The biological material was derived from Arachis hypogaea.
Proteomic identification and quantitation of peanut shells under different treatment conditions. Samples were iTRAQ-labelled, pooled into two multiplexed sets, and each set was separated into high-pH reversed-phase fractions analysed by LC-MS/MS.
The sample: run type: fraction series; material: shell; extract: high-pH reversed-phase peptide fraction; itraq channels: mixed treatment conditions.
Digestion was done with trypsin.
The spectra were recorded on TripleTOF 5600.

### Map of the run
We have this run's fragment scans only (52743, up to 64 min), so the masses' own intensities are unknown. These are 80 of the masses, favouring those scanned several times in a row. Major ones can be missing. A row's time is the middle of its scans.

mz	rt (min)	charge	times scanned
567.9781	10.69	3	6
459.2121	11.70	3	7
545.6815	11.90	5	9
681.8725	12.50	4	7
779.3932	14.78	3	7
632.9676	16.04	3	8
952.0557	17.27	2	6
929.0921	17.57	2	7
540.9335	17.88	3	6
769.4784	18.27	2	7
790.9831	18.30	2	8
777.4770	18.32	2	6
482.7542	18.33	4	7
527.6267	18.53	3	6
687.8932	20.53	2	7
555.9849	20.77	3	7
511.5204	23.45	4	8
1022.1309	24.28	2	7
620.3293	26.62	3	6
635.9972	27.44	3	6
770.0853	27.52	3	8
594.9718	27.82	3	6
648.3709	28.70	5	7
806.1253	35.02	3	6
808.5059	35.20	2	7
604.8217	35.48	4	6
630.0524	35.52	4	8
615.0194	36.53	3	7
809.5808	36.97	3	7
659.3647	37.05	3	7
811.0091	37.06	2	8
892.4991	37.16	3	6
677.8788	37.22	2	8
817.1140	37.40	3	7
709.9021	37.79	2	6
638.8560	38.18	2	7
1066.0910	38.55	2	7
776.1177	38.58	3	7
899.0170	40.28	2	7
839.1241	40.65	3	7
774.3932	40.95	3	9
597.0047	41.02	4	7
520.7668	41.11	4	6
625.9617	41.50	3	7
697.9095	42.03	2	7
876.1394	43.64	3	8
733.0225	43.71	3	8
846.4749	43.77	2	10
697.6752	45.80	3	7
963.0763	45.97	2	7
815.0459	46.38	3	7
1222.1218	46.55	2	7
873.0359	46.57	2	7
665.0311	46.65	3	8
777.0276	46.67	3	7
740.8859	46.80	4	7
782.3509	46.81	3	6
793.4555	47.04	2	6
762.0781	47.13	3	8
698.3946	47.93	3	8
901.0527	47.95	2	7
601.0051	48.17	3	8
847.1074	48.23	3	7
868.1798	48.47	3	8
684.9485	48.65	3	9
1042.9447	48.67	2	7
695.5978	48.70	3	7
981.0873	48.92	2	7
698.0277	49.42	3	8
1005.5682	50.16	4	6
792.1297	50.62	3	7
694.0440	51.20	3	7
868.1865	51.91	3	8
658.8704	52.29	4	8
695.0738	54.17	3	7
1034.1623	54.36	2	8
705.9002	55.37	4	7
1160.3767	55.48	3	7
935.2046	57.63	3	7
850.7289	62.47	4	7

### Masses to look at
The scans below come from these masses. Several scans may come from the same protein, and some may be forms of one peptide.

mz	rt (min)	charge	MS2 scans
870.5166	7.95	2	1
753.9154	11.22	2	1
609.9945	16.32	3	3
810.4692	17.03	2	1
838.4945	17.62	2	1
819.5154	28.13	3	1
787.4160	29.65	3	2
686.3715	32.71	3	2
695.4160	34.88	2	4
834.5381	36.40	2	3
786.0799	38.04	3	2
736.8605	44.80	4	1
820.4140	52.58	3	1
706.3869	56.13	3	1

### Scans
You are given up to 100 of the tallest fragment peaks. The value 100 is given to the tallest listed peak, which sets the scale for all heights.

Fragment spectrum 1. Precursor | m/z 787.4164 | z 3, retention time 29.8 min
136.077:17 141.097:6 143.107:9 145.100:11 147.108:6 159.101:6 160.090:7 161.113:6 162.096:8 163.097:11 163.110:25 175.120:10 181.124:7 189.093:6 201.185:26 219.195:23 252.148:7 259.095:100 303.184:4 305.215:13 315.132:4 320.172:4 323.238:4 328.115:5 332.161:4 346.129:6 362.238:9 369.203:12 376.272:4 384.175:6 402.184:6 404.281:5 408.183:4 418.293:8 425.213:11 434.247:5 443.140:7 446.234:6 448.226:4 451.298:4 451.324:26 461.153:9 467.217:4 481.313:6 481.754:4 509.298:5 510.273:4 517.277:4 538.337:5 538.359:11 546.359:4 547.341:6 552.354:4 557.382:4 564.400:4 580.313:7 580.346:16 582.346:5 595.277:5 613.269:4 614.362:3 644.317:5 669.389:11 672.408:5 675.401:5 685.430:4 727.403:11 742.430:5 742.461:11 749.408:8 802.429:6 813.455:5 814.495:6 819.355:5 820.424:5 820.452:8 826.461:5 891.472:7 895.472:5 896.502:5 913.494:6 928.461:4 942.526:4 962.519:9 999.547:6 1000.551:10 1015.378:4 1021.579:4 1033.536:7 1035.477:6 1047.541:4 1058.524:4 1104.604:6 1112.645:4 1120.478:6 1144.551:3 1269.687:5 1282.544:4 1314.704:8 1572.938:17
Best hit: [+304.2054]-ELSDAAAAALSENGSSMK[+304.2054] (confidence 0.90)
From: Glycosyltransferase (Ahy_A02g009525, A0A445EHA2)
Marked peaks:
451.324 → y(1) +K[+304.2054]
669.389 → y(3) +SM
813.455 → y(5) +GS
434.247 → b(1) +[+304.2054]-E
547.341 → b(2) +L
749.408 → b(4) +SD
820.424 → b(5) +A
891.472 → b(6) +A
962.519 → b(7) +A
1033.536 → b(8) +A
1104.604 → b(9) +A
802.429 → b(5)-H2O
305.215 → cleaved tag

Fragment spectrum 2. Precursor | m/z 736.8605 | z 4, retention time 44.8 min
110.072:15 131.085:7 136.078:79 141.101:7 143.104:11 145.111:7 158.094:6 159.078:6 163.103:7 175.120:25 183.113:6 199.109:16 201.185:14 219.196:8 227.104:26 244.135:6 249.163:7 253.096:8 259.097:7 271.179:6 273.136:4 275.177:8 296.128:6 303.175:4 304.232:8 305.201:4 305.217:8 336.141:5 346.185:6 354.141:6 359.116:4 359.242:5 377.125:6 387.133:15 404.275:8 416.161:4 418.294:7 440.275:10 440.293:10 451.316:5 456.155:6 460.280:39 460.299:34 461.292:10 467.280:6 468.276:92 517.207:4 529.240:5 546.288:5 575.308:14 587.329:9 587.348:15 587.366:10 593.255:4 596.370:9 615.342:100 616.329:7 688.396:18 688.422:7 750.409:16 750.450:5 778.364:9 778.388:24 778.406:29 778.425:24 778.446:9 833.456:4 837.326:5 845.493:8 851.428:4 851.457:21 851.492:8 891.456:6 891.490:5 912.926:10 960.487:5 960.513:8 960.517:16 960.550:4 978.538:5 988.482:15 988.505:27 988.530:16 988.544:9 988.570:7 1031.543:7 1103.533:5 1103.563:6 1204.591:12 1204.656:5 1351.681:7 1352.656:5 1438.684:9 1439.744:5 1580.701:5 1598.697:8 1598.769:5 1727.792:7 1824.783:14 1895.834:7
Best hit: [+304.2054]-YFYLSAAPEC[+57.0215]SFTDHYLDTAIR (confidence 0.99)
From: Acidic endochitinase (DS421_19g668200, A0A6B9VCC1)
Marked peaks:
175.120 → y(1) +R
359.242 → y(3) +AI
460.280 → y(4) +T
575.308 → y(5) +D
688.396 → y(6) +L
851.457 → y(7) +Y
988.530 → y(8) +H
1103.563 → y(9) +D
1204.591 → y(10) +T
1351.681 → y(11) +F
1438.684 → y(12) +S
1598.697 → y(13) +C[+57.0215]
1727.792 → y(14) +E
912.926 → y(15)²⁺ +P
1895.834 → y(16) +A
468.276 → b(1) +[+304.2054]-Y
615.342 → b(2) +F
778.406 → b(3) +Y
891.490 → b(4) +L
978.538 → b(5) +S
158.094 → y(1)-NH3
271.179 → y(2)-NH3
833.456 → y(7)-H2O
1580.701 → y(13)-H2O
960.513 → b(5)-H2O
1031.543 → b(6)-H2O
440.275 → a(1)
587.348 → a(2)
750.409 → a(3)
199.109 → int(PE-CO)
227.104 → int(PE)
354.141 → int(TDH)
387.133 → int(PEC[+57.0215])
517.207 → int(TDHY)
529.240 → int(DHYL)
110.072 → immonium H
136.078 → immonium Y

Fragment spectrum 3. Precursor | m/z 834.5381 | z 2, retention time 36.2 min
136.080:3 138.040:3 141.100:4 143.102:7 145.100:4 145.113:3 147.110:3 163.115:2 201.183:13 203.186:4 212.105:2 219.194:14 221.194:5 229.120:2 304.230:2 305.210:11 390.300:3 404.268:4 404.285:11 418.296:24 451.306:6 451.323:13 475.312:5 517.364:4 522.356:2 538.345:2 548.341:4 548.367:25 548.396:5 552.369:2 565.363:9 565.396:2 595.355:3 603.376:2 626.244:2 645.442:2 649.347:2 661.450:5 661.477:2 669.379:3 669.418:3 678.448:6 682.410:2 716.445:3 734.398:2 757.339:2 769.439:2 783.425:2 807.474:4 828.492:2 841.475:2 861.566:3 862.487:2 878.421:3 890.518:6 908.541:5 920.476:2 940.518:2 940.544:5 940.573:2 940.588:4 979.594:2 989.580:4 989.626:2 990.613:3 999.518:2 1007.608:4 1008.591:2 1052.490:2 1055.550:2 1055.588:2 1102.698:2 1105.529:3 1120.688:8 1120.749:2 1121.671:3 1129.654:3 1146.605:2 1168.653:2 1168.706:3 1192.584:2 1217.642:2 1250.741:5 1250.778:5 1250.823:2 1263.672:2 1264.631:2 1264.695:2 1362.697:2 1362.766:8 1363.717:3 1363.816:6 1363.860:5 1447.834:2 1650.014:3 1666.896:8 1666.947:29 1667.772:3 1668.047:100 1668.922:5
Best hit: [+304.2054]-IFIETVLPK[+304.2054] (confidence 0.99)
From: plant cystathionine gamma-synthase (Ahy_B04g073227, A0A444ZQ45)
Marked peaks:
451.323 → y(1) +K[+304.2054]
548.367 → y(2) +P
661.450 → y(3) +L
861.566 → y(5) +TV
990.613 → y(6) +E
1250.778 → y(8) +FI
418.296 → b(1) +[+304.2054]-I
565.363 → b(2) +F
678.448 → b(3) +I
908.541 → b(5) +ET
1007.608 → b(6) +V
1120.688 → b(7) +L
890.518 → b(5)-H2O
989.580 → b(6)-H2O
1102.698 → b(7)-H2O
390.300 → a(1)
1668.047 → prec
305.210 → cleaved tag

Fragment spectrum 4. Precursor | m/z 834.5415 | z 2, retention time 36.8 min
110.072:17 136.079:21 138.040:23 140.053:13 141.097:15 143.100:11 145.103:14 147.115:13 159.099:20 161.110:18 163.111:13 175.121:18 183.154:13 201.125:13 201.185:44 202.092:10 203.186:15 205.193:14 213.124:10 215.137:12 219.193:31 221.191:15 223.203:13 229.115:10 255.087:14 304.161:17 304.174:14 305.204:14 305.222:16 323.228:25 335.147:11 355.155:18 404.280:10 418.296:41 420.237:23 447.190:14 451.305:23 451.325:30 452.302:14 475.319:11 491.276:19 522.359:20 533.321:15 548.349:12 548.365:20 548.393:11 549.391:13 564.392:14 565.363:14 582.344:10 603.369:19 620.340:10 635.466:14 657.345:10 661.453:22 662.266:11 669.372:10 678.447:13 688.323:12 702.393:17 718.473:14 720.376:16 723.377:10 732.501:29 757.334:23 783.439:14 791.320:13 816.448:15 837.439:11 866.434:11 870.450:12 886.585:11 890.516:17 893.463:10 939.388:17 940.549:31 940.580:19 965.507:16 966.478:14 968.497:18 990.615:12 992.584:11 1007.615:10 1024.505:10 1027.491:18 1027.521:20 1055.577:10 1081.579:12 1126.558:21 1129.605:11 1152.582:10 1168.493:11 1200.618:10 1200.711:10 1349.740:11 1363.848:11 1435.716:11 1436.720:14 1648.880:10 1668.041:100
Same precursor as scan 3. Shared peaks include that scan's b(1), b(2), b(3), b(6), y(2), y(3) and y(6).
Best hit: [+304.2054]-IFIETVLPK[+304.2054] (confidence 0.90)
From: plant cystathionine gamma-synthase (Ahy_B04g073227, A0A444ZQ45)
Marked peaks:
548.365 → y(2) +PK[+304.2054]
661.453 → y(3) +L
990.615 → y(6) +ETV
418.296 → b(1) +[+304.2054]-I
565.363 → b(2) +F
678.447 → b(3) +I
1007.615 → b(6) +ETV
890.516 → b(5)-H2O

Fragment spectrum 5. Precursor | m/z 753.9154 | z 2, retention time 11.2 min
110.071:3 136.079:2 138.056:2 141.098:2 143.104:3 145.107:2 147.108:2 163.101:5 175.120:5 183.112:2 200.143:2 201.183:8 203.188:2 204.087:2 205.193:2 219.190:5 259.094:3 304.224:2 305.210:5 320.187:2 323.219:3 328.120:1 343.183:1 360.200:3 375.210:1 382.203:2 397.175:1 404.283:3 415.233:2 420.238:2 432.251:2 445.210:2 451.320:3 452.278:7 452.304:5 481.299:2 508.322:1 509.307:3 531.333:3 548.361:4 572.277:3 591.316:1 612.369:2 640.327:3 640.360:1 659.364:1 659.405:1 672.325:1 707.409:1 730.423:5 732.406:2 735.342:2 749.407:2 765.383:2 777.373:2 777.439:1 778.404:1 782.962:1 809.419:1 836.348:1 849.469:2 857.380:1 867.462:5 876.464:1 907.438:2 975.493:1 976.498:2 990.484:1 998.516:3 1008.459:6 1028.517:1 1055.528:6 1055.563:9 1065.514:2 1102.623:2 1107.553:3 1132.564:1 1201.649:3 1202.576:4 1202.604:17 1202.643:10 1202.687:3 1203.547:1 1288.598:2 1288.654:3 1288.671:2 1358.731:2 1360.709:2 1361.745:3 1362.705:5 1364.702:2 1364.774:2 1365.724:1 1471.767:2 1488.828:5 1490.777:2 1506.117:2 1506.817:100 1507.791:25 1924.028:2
Best hit: [+304.2054]-FGMHAQVGTVR (confidence 0.90)
From: Mg-protoporphyrin IX chelatase (Ahy_A03g011472, A0A445DQT9)
Marked peaks:
175.120 → y(1) +R
432.251 → y(4) +GTV
531.333 → y(5) +V
730.423 → y(7) +AQ
867.462 → y(8) +H
998.516 → y(9) +M
1055.528 → y(10) +G
452.278 → b(1) +[+304.2054]-F
509.307 → b(2) +G
976.498 → b(6)
415.233 → y(4)-NH3
849.469 → y(8)-H2O
481.299 → a(2)
1506.817 → prec
110.071 → immonium H
305.210 → cleaved tag

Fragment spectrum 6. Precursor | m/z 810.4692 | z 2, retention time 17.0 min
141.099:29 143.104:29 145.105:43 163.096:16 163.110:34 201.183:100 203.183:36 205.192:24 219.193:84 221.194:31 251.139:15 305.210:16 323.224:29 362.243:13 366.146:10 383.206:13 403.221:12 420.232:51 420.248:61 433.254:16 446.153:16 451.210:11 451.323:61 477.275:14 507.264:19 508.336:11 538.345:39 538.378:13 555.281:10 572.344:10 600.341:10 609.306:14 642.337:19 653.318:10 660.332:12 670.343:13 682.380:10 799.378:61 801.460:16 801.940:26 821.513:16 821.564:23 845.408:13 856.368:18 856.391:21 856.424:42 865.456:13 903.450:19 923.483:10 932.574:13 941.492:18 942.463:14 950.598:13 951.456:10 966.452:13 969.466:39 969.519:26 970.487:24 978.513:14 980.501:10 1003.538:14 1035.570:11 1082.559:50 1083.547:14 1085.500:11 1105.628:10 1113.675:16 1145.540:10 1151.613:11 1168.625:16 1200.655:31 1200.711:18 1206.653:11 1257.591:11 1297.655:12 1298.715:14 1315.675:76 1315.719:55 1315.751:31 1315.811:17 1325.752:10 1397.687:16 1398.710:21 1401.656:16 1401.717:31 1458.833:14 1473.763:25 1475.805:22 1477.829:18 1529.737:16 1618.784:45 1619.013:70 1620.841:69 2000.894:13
Best hit: [+304.2054]-DSYEGLISK[+304.2054] (confidence 0.99)
From: Acyl-activating enzyme 5, peroxisomal (Ahy_A07g032342, A0A445C6T5)
Marked peaks:
451.323 → y(1) +K[+304.2054]
538.345 → y(2) +S
950.598 → y(6)
1200.655 → y(8) +SY
420.232 → b(1) +[+304.2054]-D
507.264 → b(2) +S
670.343 → b(3) +Y
799.378 → b(4) +E
856.391 → b(5) +G
969.466 → b(6) +L
1082.559 → b(7) +I
932.574 → y(6)-H2O
951.456 → b(6)-H2O
642.337 → a(3)
801.460 → prec-H2O²⁺
801.940 → prec-NH3²⁺
305.210 → cleaved tag

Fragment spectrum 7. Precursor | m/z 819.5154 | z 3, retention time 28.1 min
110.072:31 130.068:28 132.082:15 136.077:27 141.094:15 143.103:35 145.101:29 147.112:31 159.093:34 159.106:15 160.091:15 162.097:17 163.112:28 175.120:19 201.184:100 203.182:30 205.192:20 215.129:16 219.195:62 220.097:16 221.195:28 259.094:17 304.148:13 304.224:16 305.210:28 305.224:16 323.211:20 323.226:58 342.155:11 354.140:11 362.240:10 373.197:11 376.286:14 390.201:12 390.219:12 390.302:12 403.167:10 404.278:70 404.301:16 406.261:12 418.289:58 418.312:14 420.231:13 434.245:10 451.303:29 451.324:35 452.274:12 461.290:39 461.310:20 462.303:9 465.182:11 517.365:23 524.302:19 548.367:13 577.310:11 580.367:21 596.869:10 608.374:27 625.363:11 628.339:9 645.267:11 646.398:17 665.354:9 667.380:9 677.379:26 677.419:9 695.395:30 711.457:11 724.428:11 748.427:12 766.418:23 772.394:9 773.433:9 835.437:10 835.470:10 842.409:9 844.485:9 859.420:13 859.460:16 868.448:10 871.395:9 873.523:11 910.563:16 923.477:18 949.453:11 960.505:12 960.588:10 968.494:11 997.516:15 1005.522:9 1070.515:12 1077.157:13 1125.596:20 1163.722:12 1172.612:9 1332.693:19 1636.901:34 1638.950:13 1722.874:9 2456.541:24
Best hit: [+304.2054]-LVENK[+304.2054]PASVAQFLK[+304.2054] (confidence 0.90)
From: SEC7 domain-containing protein (Ahy_B04g068880, A0A444ZAW5)
Marked peaks:
451.324 → y(1) +K[+304.2054]
711.457 → y(3) +FL
910.563 → y(5) +AQ
418.289 → b(1) +[+304.2054]-L
517.365 → b(2) +V
646.398 → b(3) +E
596.869 → b(5)²⁺ +NK[+304.2054]
724.428 → b(8)²⁺ +PAS
873.523 → b(11)²⁺ +VAQ
390.302 → a(1)
305.210 → cleaved tag

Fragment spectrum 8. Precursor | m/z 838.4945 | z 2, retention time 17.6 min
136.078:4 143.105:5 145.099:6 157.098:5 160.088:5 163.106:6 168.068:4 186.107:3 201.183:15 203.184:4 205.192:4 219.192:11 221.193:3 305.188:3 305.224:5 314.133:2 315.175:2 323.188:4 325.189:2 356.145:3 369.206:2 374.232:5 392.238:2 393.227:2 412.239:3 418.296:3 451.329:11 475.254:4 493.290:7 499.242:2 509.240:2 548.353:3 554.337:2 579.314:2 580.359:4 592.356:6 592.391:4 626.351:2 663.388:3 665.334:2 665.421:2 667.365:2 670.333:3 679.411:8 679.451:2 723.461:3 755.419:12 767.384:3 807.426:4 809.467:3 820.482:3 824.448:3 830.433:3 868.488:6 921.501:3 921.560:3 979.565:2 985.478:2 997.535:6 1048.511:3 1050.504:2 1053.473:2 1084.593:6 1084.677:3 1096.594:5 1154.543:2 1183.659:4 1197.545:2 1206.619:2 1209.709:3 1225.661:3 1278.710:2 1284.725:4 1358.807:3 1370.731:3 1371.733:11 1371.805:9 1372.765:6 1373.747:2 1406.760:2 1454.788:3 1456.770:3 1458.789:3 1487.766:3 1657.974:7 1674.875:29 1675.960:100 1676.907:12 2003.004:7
Best hit: [+304.2054]-STVYLEVEK[+304.2054] (confidence 0.80)
From: Uncharacterized protein (Ahy_B03g064011, A0A444ZYG1), if the peptide is right
Marked peaks:
580.359 → y(2) +EK[+304.2054]
921.560 → y(5) +LEV
1084.593 → y(6) +Y
1183.659 → y(7) +V
1284.725 → y(8) +T
392.238 → b(1) +[+304.2054]-S
493.290 → b(2) +T
592.356 → b(3) +V
755.419 → b(4) +Y
868.488 → b(5) +L
997.535 → b(6) +E
1096.594 → b(7) +V
1225.661 → b(8) +E
1675.960 → prec
136.078 → immonium Y

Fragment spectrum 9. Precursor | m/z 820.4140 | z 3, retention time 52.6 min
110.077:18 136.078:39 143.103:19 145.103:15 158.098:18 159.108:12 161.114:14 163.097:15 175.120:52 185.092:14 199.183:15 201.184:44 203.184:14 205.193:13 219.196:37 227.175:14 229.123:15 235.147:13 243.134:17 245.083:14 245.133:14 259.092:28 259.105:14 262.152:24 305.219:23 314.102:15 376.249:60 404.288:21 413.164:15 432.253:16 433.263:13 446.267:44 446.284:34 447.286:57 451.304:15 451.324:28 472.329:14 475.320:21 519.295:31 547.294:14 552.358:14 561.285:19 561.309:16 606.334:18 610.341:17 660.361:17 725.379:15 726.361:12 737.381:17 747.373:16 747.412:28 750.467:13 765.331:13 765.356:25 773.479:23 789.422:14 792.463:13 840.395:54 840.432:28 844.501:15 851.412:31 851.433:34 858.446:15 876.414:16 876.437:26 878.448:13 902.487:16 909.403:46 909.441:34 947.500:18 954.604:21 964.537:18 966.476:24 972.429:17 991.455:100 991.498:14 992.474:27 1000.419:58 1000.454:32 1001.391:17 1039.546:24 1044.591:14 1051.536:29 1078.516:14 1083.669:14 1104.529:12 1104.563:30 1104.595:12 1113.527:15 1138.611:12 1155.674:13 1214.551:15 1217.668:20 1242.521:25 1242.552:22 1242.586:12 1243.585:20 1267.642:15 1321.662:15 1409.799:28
Best hit: [+304.2054]-AAYDDC[+57.0215]LELLDESVDAISR (confidence 0.99)
From: Pectinesterase (Ahy_A07g034094, A0A445CB12)
Marked peaks:
175.120 → y(1) +R
262.152 → y(2) +S
446.267 → y(4) +AI
561.309 → y(5) +D
660.361 → y(6) +V
747.412 → y(7) +S
876.437 → y(8) +E
991.455 → y(9) +D
1104.563 → y(10) +L
376.249 → b(1) +[+304.2054]-A
447.286 → b(2) +A
610.341 → b(3) +Y
725.379 → b(4) +D
840.395 → b(5) +D
1000.419 → b(6) +C[+57.0215]
1113.527 → b(7) +L
1242.552 → b(8) +E
858.446 → y(8)-H2O
136.078 → immonium Y

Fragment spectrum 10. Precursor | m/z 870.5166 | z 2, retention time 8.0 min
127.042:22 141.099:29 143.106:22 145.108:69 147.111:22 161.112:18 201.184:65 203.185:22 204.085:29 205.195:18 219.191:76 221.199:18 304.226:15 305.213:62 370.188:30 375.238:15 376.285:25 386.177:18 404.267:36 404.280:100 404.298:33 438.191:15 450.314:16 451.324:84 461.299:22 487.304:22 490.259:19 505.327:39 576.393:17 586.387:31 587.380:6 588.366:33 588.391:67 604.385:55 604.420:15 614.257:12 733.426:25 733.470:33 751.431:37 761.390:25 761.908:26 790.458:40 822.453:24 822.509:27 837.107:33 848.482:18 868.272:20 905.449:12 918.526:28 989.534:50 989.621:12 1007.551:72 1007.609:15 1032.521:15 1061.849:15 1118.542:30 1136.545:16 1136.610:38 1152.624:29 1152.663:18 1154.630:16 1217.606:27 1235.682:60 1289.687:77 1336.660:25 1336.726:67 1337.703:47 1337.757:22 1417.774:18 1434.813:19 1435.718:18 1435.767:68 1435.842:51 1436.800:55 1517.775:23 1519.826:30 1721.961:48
Best hit: [+304.2054]-VTVEGQAYHK[+304.2054] (confidence 0.99)
From: LIM zinc-binding domain-containing protein (Ahy_A10g049675, A0A444X2V6)
Marked peaks:
451.324 → y(1) +K[+304.2054]
588.366 → y(2) +H
751.431 → y(3) +Y
1007.551 → y(6) +GQA
1136.610 → y(7) +E
1235.682 → y(8) +V
1336.726 → y(9) +T
404.280 → b(1) +[+304.2054]-V
505.327 → b(2) +T
604.385 → b(3) +V
733.426 → b(4) +E
790.458 → b(5) +G
918.526 → b(6) +Q
1152.624 → b(8) +AY
1289.687 → b(9) +H
586.387 → b(3)-H2O
376.285 → a(1)
576.393 → a(3)
305.213 → cleaved tag

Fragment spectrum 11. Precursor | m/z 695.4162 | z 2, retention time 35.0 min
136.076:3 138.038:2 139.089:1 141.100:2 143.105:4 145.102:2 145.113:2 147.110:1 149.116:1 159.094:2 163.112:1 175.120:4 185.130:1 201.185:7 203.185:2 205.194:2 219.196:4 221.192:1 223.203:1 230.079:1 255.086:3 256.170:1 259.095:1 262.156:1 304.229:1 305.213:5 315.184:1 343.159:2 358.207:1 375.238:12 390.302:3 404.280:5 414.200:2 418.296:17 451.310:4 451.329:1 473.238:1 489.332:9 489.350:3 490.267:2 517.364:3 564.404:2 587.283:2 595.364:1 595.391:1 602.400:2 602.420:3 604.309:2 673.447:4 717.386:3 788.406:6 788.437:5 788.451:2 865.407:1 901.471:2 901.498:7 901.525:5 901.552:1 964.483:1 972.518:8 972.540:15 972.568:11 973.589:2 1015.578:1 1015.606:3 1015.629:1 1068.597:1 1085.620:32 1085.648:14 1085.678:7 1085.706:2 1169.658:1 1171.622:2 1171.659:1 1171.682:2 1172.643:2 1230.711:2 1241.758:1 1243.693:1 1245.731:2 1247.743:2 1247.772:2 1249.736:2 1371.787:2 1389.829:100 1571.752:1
Best hit: [+304.2054]-LAIAINDLSR (confidence 0.99)
From: Uncharacterized protein (Ahy_B03g064011, A0A444ZYG1)
Marked peaks:
175.120 → y(1) +R
262.156 → y(2) +S
375.238 → y(3) +L
490.267 → y(4) +D
604.309 → y(5) +N
717.386 → y(6) +I
788.437 → y(7) +A
901.498 → y(8) +I
972.540 → y(9) +A
418.296 → b(1) +[+304.2054]-L
489.332 → b(2) +A
602.420 → b(3) +I
673.447 → b(4) +A
1015.606 → b(7) +IND
358.207 → y(3)-NH3
473.238 → y(4)-NH3
587.283 → y(5)-NH3
390.302 → a(1)
1389.829 → prec
343.159 → int(IND)
414.200 → int(AIND)
305.213 → cleaved tag

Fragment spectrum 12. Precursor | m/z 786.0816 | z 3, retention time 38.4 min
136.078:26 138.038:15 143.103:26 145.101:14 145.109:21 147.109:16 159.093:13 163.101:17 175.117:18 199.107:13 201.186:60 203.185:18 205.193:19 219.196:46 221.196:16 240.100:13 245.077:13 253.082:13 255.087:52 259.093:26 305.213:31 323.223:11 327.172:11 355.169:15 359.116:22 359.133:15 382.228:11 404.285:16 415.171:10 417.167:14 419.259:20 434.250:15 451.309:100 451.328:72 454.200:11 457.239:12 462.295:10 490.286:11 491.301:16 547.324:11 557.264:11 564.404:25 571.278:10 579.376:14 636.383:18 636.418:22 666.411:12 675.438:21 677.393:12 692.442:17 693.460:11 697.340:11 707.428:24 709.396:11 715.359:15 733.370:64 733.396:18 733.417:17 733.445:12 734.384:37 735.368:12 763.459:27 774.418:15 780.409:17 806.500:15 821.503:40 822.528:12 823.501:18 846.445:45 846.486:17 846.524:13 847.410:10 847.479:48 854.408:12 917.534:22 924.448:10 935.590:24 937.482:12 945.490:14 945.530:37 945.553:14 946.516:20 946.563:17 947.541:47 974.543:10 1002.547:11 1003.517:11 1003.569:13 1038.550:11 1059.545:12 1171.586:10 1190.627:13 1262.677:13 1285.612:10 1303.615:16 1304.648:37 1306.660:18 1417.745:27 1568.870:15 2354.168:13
Best hit: none found

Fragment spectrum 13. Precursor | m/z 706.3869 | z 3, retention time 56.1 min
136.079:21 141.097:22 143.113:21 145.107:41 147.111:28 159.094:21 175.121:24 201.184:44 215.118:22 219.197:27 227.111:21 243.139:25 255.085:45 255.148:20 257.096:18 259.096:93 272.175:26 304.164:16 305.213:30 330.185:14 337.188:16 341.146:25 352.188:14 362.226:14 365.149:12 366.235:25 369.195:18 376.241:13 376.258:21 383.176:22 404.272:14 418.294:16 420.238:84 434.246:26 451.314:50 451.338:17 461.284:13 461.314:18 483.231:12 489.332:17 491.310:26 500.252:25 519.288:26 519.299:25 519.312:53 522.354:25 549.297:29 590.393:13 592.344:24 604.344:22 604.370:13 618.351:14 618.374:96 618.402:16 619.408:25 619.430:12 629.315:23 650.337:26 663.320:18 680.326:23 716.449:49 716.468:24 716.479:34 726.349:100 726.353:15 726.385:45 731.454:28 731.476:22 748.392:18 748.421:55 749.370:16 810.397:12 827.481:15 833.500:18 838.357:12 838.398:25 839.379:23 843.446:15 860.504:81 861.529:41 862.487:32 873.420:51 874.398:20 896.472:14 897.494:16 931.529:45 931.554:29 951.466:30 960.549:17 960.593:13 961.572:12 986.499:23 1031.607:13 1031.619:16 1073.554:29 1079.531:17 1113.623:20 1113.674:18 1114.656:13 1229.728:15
Best hit: [+304.2054]-DVVLEALSLFPENNPR (confidence 0.60) or [+304.2054]-DVVIEALSLFPENNPR (confidence 0.35)
I/L variants: identical fragment masses.
From: a variant or close relative of Acyl-activating enzyme 5, peroxisomal (Ahy_A07g032342, A0A445C6T5)
Marked peaks under the best match:
175.121 → y(1) +R
272.175 → y(2) +P
500.252 → y(4) +NN
726.353 → y(6) +PE
873.420 → y(7) +F
986.499 → y(8) +L
1073.554 → y(9) +S
420.238 → b(1) +[+304.2054]-D
519.312 → b(2) +V
618.374 → b(3) +V
731.454 → b(4) +L
860.504 → b(5) +E
931.529 → b(6) +A
255.148 → y(2)-NH3
369.195 → y(3)-NH3
483.231 → y(4)-NH3
491.310 → a(2)
590.393 → a(3)
341.146 → int(PEN)
305.213 → cleaved tag

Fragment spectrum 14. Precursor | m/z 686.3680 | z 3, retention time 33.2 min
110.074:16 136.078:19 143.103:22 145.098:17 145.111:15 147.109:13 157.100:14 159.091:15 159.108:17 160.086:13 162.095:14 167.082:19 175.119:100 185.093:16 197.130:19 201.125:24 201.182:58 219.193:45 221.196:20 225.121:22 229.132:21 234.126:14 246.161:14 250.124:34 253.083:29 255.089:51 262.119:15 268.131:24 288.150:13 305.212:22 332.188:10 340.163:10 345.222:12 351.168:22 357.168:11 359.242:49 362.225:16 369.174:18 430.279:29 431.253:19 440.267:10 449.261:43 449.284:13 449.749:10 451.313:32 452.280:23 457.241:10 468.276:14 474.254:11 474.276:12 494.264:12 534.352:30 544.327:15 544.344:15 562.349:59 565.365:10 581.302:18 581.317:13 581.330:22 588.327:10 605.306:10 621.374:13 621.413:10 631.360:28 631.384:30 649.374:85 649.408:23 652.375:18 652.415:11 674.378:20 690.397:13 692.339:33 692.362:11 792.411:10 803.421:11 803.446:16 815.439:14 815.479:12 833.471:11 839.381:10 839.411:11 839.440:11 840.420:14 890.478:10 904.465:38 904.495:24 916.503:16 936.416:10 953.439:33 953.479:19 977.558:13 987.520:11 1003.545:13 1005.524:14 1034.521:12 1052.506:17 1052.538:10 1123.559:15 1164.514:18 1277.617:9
Best hit: [+304.2054]-GSLSPSTAVNFSMDIAR (confidence 0.99)
From: non-specific serine/threonine protein kinase (Ahy_A03g010860, A0A445DNT0)
Marked peaks:
175.119 → y(1) +R
246.161 → y(2) +A
359.242 → y(3) +I
474.276 → y(4) +D
605.306 → y(5) +M
692.339 → y(6) +S
839.411 → y(7) +F
953.439 → y(8) +N
1052.506 → y(9) +V
1123.559 → y(10) +A
449.261 → b(2) +[+304.2054]-GS
562.349 → b(3) +L
649.374 → b(4) +S
833.471 → b(6) +PS
229.132 → y(2)-NH3
457.241 → y(4)-NH3
936.416 → y(8)-NH3
1034.521 → y(9)-H2O
431.253 → b(2)-H2O
544.344 → b(3)-H2O
631.360 → b(4)-H2O
916.503 → b(7)-H2O
534.352 → a(3)
305.212 → cleaved tag

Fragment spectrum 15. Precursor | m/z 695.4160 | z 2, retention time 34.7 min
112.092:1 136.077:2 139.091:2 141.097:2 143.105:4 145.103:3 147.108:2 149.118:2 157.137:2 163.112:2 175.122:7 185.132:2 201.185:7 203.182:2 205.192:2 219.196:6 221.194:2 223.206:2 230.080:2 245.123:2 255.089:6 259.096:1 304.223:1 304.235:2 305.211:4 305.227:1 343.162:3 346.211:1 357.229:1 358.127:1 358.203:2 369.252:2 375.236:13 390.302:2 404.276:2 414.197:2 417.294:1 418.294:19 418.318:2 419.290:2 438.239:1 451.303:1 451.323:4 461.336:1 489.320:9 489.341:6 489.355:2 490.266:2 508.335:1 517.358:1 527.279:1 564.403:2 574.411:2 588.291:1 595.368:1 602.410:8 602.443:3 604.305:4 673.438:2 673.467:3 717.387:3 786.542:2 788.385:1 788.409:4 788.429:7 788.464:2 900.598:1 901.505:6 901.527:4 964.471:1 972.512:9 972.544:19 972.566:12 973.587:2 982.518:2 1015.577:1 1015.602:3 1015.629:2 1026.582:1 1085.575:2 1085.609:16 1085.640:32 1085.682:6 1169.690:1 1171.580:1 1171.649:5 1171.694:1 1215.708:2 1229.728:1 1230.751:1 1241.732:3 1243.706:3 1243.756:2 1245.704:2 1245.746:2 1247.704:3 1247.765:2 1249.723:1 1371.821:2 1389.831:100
The same precursor as scan 11 and at about the same time. Recurring here: that scan's b(7), y(3), y(4), y(5), y(6), y(7), y(8) and y(9).
Best hit: [+304.2054]-LAIAINDLSR (confidence 0.99)
From: Uncharacterized protein (Ahy_B03g064011, A0A444ZYG1)
Marked peaks:
375.236 → y(3) +LSR
490.266 → y(4) +D
604.305 → y(5) +N
717.387 → y(6) +I
788.429 → y(7) +A
901.505 → y(8) +I
972.544 → y(9) +A
418.294 → b(1) +[+304.2054]-L
489.341 → b(2) +A
602.410 → b(3) +I
673.467 → b(4) +A
786.542 → b(5) +I
900.598 → b(6) +N
1015.602 → b(7) +D
1215.708 → b(9) +LS
245.123 → y(2)-NH3
357.229 → y(3)-H2O
358.203 → y(3)-NH3
390.302 → a(1)
461.336 → a(2)
1389.831 → prec
343.162 → int(IND)
369.252 → int(AIAI)
414.197 → int(AIND)
305.211 → cleaved tag

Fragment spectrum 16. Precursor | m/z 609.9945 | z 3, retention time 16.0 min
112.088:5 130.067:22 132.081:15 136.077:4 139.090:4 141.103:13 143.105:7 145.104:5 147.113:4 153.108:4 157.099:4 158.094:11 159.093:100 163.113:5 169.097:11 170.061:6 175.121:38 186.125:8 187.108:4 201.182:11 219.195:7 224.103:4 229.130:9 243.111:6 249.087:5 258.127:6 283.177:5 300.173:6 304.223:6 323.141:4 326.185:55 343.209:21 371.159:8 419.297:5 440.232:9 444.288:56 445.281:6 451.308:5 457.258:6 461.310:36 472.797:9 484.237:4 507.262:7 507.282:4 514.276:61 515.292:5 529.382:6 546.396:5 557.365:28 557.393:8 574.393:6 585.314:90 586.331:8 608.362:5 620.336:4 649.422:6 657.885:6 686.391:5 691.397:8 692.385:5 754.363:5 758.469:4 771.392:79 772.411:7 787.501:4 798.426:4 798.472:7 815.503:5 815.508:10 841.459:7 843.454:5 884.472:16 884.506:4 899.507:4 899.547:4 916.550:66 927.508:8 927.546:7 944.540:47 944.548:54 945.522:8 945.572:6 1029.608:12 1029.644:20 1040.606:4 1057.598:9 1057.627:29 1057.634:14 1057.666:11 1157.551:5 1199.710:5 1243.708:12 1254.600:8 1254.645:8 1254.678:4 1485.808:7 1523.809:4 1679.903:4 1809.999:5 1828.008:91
Best hit: [+304.2054]-RIPSGELWAGNPAR (confidence 0.99)
From: Uncharacterized protein (Ahy_B03g064011, A0A444ZYG1)
Marked peaks:
175.121 → y(1) +R
343.209 → y(3) +PA
457.258 → y(4) +N
229.130 → y(4)²⁺
514.276 → y(5) +G
585.314 → y(6) +A
771.392 → y(7) +W
884.472 → y(8) +L
507.262 → y(9)²⁺ +E
1157.551 → y(11) +SG
1254.645 → y(12) +P
461.310 → b(1) +[+304.2054]-R
574.393 → b(2) +I
758.469 → b(4) +PS
815.503 → b(5) +G
944.548 → b(6) +E
1057.634 → b(7) +L
1243.708 → b(8) +W
657.885 → b(9)²⁺ +A
686.391 → b(10)²⁺ +G
1485.808 → b(11) +N
158.094 → y(1)-NH3
326.185 → y(3)-NH3
440.232 → y(4)-NH3
754.363 → y(7)-NH3
557.365 → b(2)-NH3
798.472 → b(5)-NH3
927.508 → b(6)-NH3
1040.606 → b(7)-NH3
546.396 → a(2)
916.550 → a(6)
1029.644 → a(7)
1828.008 → prec
141.103 → int(PA-CO)
169.097 → int(PA)
243.111 → int(AGN)
300.173 → int(LW)
371.159 → int(PSGE)
484.237 → int(PSGEL)
112.088 → immonium R-NH3
159.093 → immonium W

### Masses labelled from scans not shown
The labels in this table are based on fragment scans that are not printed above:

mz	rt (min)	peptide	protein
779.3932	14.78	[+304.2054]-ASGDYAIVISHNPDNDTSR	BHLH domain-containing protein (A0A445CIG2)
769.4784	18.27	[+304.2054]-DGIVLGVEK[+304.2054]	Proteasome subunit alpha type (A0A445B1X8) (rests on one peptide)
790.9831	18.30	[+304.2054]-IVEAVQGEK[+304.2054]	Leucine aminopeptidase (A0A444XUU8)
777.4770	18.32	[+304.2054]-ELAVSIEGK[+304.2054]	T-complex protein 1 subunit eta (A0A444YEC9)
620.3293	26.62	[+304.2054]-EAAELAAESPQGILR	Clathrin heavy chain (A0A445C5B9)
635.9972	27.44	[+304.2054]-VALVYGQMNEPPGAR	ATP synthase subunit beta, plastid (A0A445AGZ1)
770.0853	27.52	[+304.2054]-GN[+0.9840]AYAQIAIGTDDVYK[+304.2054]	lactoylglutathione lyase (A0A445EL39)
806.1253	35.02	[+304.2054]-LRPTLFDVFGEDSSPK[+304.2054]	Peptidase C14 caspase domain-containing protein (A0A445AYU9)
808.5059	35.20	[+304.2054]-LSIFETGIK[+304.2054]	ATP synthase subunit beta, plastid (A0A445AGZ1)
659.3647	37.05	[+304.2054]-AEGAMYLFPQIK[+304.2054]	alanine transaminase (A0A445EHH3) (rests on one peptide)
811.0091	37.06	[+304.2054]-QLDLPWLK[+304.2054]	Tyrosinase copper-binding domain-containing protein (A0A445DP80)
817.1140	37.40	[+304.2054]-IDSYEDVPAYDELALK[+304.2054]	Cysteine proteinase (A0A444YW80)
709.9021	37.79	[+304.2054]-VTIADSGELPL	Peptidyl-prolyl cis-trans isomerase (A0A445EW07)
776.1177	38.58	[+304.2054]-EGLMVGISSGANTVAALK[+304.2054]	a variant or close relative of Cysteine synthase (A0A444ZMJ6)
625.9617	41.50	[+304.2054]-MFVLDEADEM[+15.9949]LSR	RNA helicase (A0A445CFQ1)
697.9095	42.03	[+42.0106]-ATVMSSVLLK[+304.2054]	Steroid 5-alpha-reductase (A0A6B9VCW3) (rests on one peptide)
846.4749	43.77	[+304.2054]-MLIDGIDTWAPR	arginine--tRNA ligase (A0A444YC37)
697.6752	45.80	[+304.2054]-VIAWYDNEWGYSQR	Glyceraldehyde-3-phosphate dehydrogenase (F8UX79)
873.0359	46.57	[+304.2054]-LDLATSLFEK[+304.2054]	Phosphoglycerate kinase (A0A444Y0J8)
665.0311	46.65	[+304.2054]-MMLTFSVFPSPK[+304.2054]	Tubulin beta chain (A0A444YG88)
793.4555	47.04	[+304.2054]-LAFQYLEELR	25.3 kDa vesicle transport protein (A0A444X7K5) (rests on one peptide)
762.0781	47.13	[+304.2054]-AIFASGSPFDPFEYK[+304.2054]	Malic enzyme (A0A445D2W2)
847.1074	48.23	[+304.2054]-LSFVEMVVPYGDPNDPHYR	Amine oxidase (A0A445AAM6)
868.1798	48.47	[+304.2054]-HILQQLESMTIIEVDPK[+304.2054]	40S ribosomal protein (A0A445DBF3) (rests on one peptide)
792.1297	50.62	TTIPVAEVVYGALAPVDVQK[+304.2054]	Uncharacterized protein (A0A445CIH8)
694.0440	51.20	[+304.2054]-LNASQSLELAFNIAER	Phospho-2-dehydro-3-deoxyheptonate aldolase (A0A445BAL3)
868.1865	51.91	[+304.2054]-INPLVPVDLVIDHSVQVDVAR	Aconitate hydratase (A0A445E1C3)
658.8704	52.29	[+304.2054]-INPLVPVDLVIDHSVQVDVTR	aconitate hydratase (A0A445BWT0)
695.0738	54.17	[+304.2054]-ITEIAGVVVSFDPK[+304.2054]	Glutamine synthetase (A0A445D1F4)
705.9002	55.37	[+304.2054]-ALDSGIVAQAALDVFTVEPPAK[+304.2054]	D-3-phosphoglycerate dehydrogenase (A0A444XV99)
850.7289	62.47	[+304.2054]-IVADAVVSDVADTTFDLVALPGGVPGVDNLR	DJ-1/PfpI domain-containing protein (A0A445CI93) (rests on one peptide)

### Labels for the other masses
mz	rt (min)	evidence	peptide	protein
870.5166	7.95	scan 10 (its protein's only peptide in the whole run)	[+304.2054]-VTVEGQAYHK[+304.2054]	LIM zinc-binding domain-containing protein (A0A444X2V6) (rests on one peptide)
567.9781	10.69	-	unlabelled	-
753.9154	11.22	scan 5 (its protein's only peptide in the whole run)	[+304.2054]-FGMHAQVGTVR	Mg-protoporphyrin IX chelatase (A0A445DQT9) (rests on one peptide)
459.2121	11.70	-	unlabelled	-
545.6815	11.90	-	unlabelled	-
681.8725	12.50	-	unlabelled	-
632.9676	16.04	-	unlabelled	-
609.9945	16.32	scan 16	[+304.2054]-RIPSGELWAGNPAR	Uncharacterized protein (A0A444ZYG1)
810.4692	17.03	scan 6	[+304.2054]-DSYEGLISK[+304.2054]	Acyl-activating enzyme 5, peroxisomal (A0A445C6T5)
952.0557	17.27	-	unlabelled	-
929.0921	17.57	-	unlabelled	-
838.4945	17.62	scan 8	[+304.2054]-STVYLEVEK[+304.2054] (uncertain)	Uncharacterized protein (A0A444ZYG1), if the peptide is right
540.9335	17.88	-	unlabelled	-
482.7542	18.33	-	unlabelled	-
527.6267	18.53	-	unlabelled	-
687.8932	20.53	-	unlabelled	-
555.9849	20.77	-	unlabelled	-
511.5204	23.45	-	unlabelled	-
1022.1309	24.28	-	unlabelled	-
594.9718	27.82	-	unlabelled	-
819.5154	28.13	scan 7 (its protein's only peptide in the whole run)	[+304.2054]-LVENK[+304.2054]PASVAQFLK[+304.2054]	SEC7 domain-containing protein (A0A444ZAW5) (rests on one peptide)
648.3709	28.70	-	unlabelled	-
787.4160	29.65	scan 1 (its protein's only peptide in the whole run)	[+304.2054]-ELSDAAAAALSENGSSMK[+304.2054]	Glycosyltransferase (A0A445EHA2) (rests on one peptide)
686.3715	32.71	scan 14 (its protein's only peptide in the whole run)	[+304.2054]-GSLSPSTAVNFSMDIAR	non-specific serine/threonine protein kinase (A0A445DNT0) (rests on one peptide)
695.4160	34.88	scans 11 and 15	[+304.2054]-LAIAINDLSR	Uncharacterized protein (A0A444ZYG1)
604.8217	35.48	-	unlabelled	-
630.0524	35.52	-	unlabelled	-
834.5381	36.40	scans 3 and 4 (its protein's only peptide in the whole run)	[+304.2054]-IFIETVLPK[+304.2054]	plant cystathionine gamma-synthase (A0A444ZQ45) (rests on one peptide)
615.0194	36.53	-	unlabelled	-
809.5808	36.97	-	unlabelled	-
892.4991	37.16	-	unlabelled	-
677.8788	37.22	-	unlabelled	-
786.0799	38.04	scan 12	unlabelled	-
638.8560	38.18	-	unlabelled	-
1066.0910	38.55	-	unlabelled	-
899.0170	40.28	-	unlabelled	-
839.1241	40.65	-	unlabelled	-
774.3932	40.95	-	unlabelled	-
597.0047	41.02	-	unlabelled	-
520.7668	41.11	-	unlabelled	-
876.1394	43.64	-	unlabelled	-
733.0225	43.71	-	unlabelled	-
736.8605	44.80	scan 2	[+304.2054]-YFYLSAAPEC[+57.0215]SFTDHYLDTAIR	Acidic endochitinase (A0A6B9VCC1)
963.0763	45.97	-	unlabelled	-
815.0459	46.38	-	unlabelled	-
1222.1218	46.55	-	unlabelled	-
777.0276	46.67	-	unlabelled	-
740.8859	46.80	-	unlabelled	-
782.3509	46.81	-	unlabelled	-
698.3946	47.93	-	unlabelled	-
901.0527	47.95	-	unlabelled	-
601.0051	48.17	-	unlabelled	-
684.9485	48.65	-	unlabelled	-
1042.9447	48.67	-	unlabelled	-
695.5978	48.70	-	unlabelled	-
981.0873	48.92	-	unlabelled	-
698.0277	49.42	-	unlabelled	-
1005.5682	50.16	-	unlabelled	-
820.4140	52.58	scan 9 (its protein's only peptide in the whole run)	[+304.2054]-AAYDDC[+57.0215]LELLDESVDAISR	Pectinesterase (A0A445CB12) (rests on one peptide)
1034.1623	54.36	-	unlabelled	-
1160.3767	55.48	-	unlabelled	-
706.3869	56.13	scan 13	[+304.2054]-DVVLEALSLFPENNPR (I or L uncertain)	a variant or close relative of Acyl-activating enzyme 5, peroxisomal (A0A445C6T5)
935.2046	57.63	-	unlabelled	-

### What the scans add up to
- Scans 6 and 13: 2 peptides of Acyl-activating enzyme 5, peroxisomal (Ahy_A07g032342, A0A445C6T5) or of its close relatives.
- Scans 11, 15 and 16: 2 peptides of Uncharacterized protein (Ahy_B03g064011, A0A444ZYG1). These scans cover residues 190-203 and 219-228 of its 255 residues. Scan 8 may belong here too.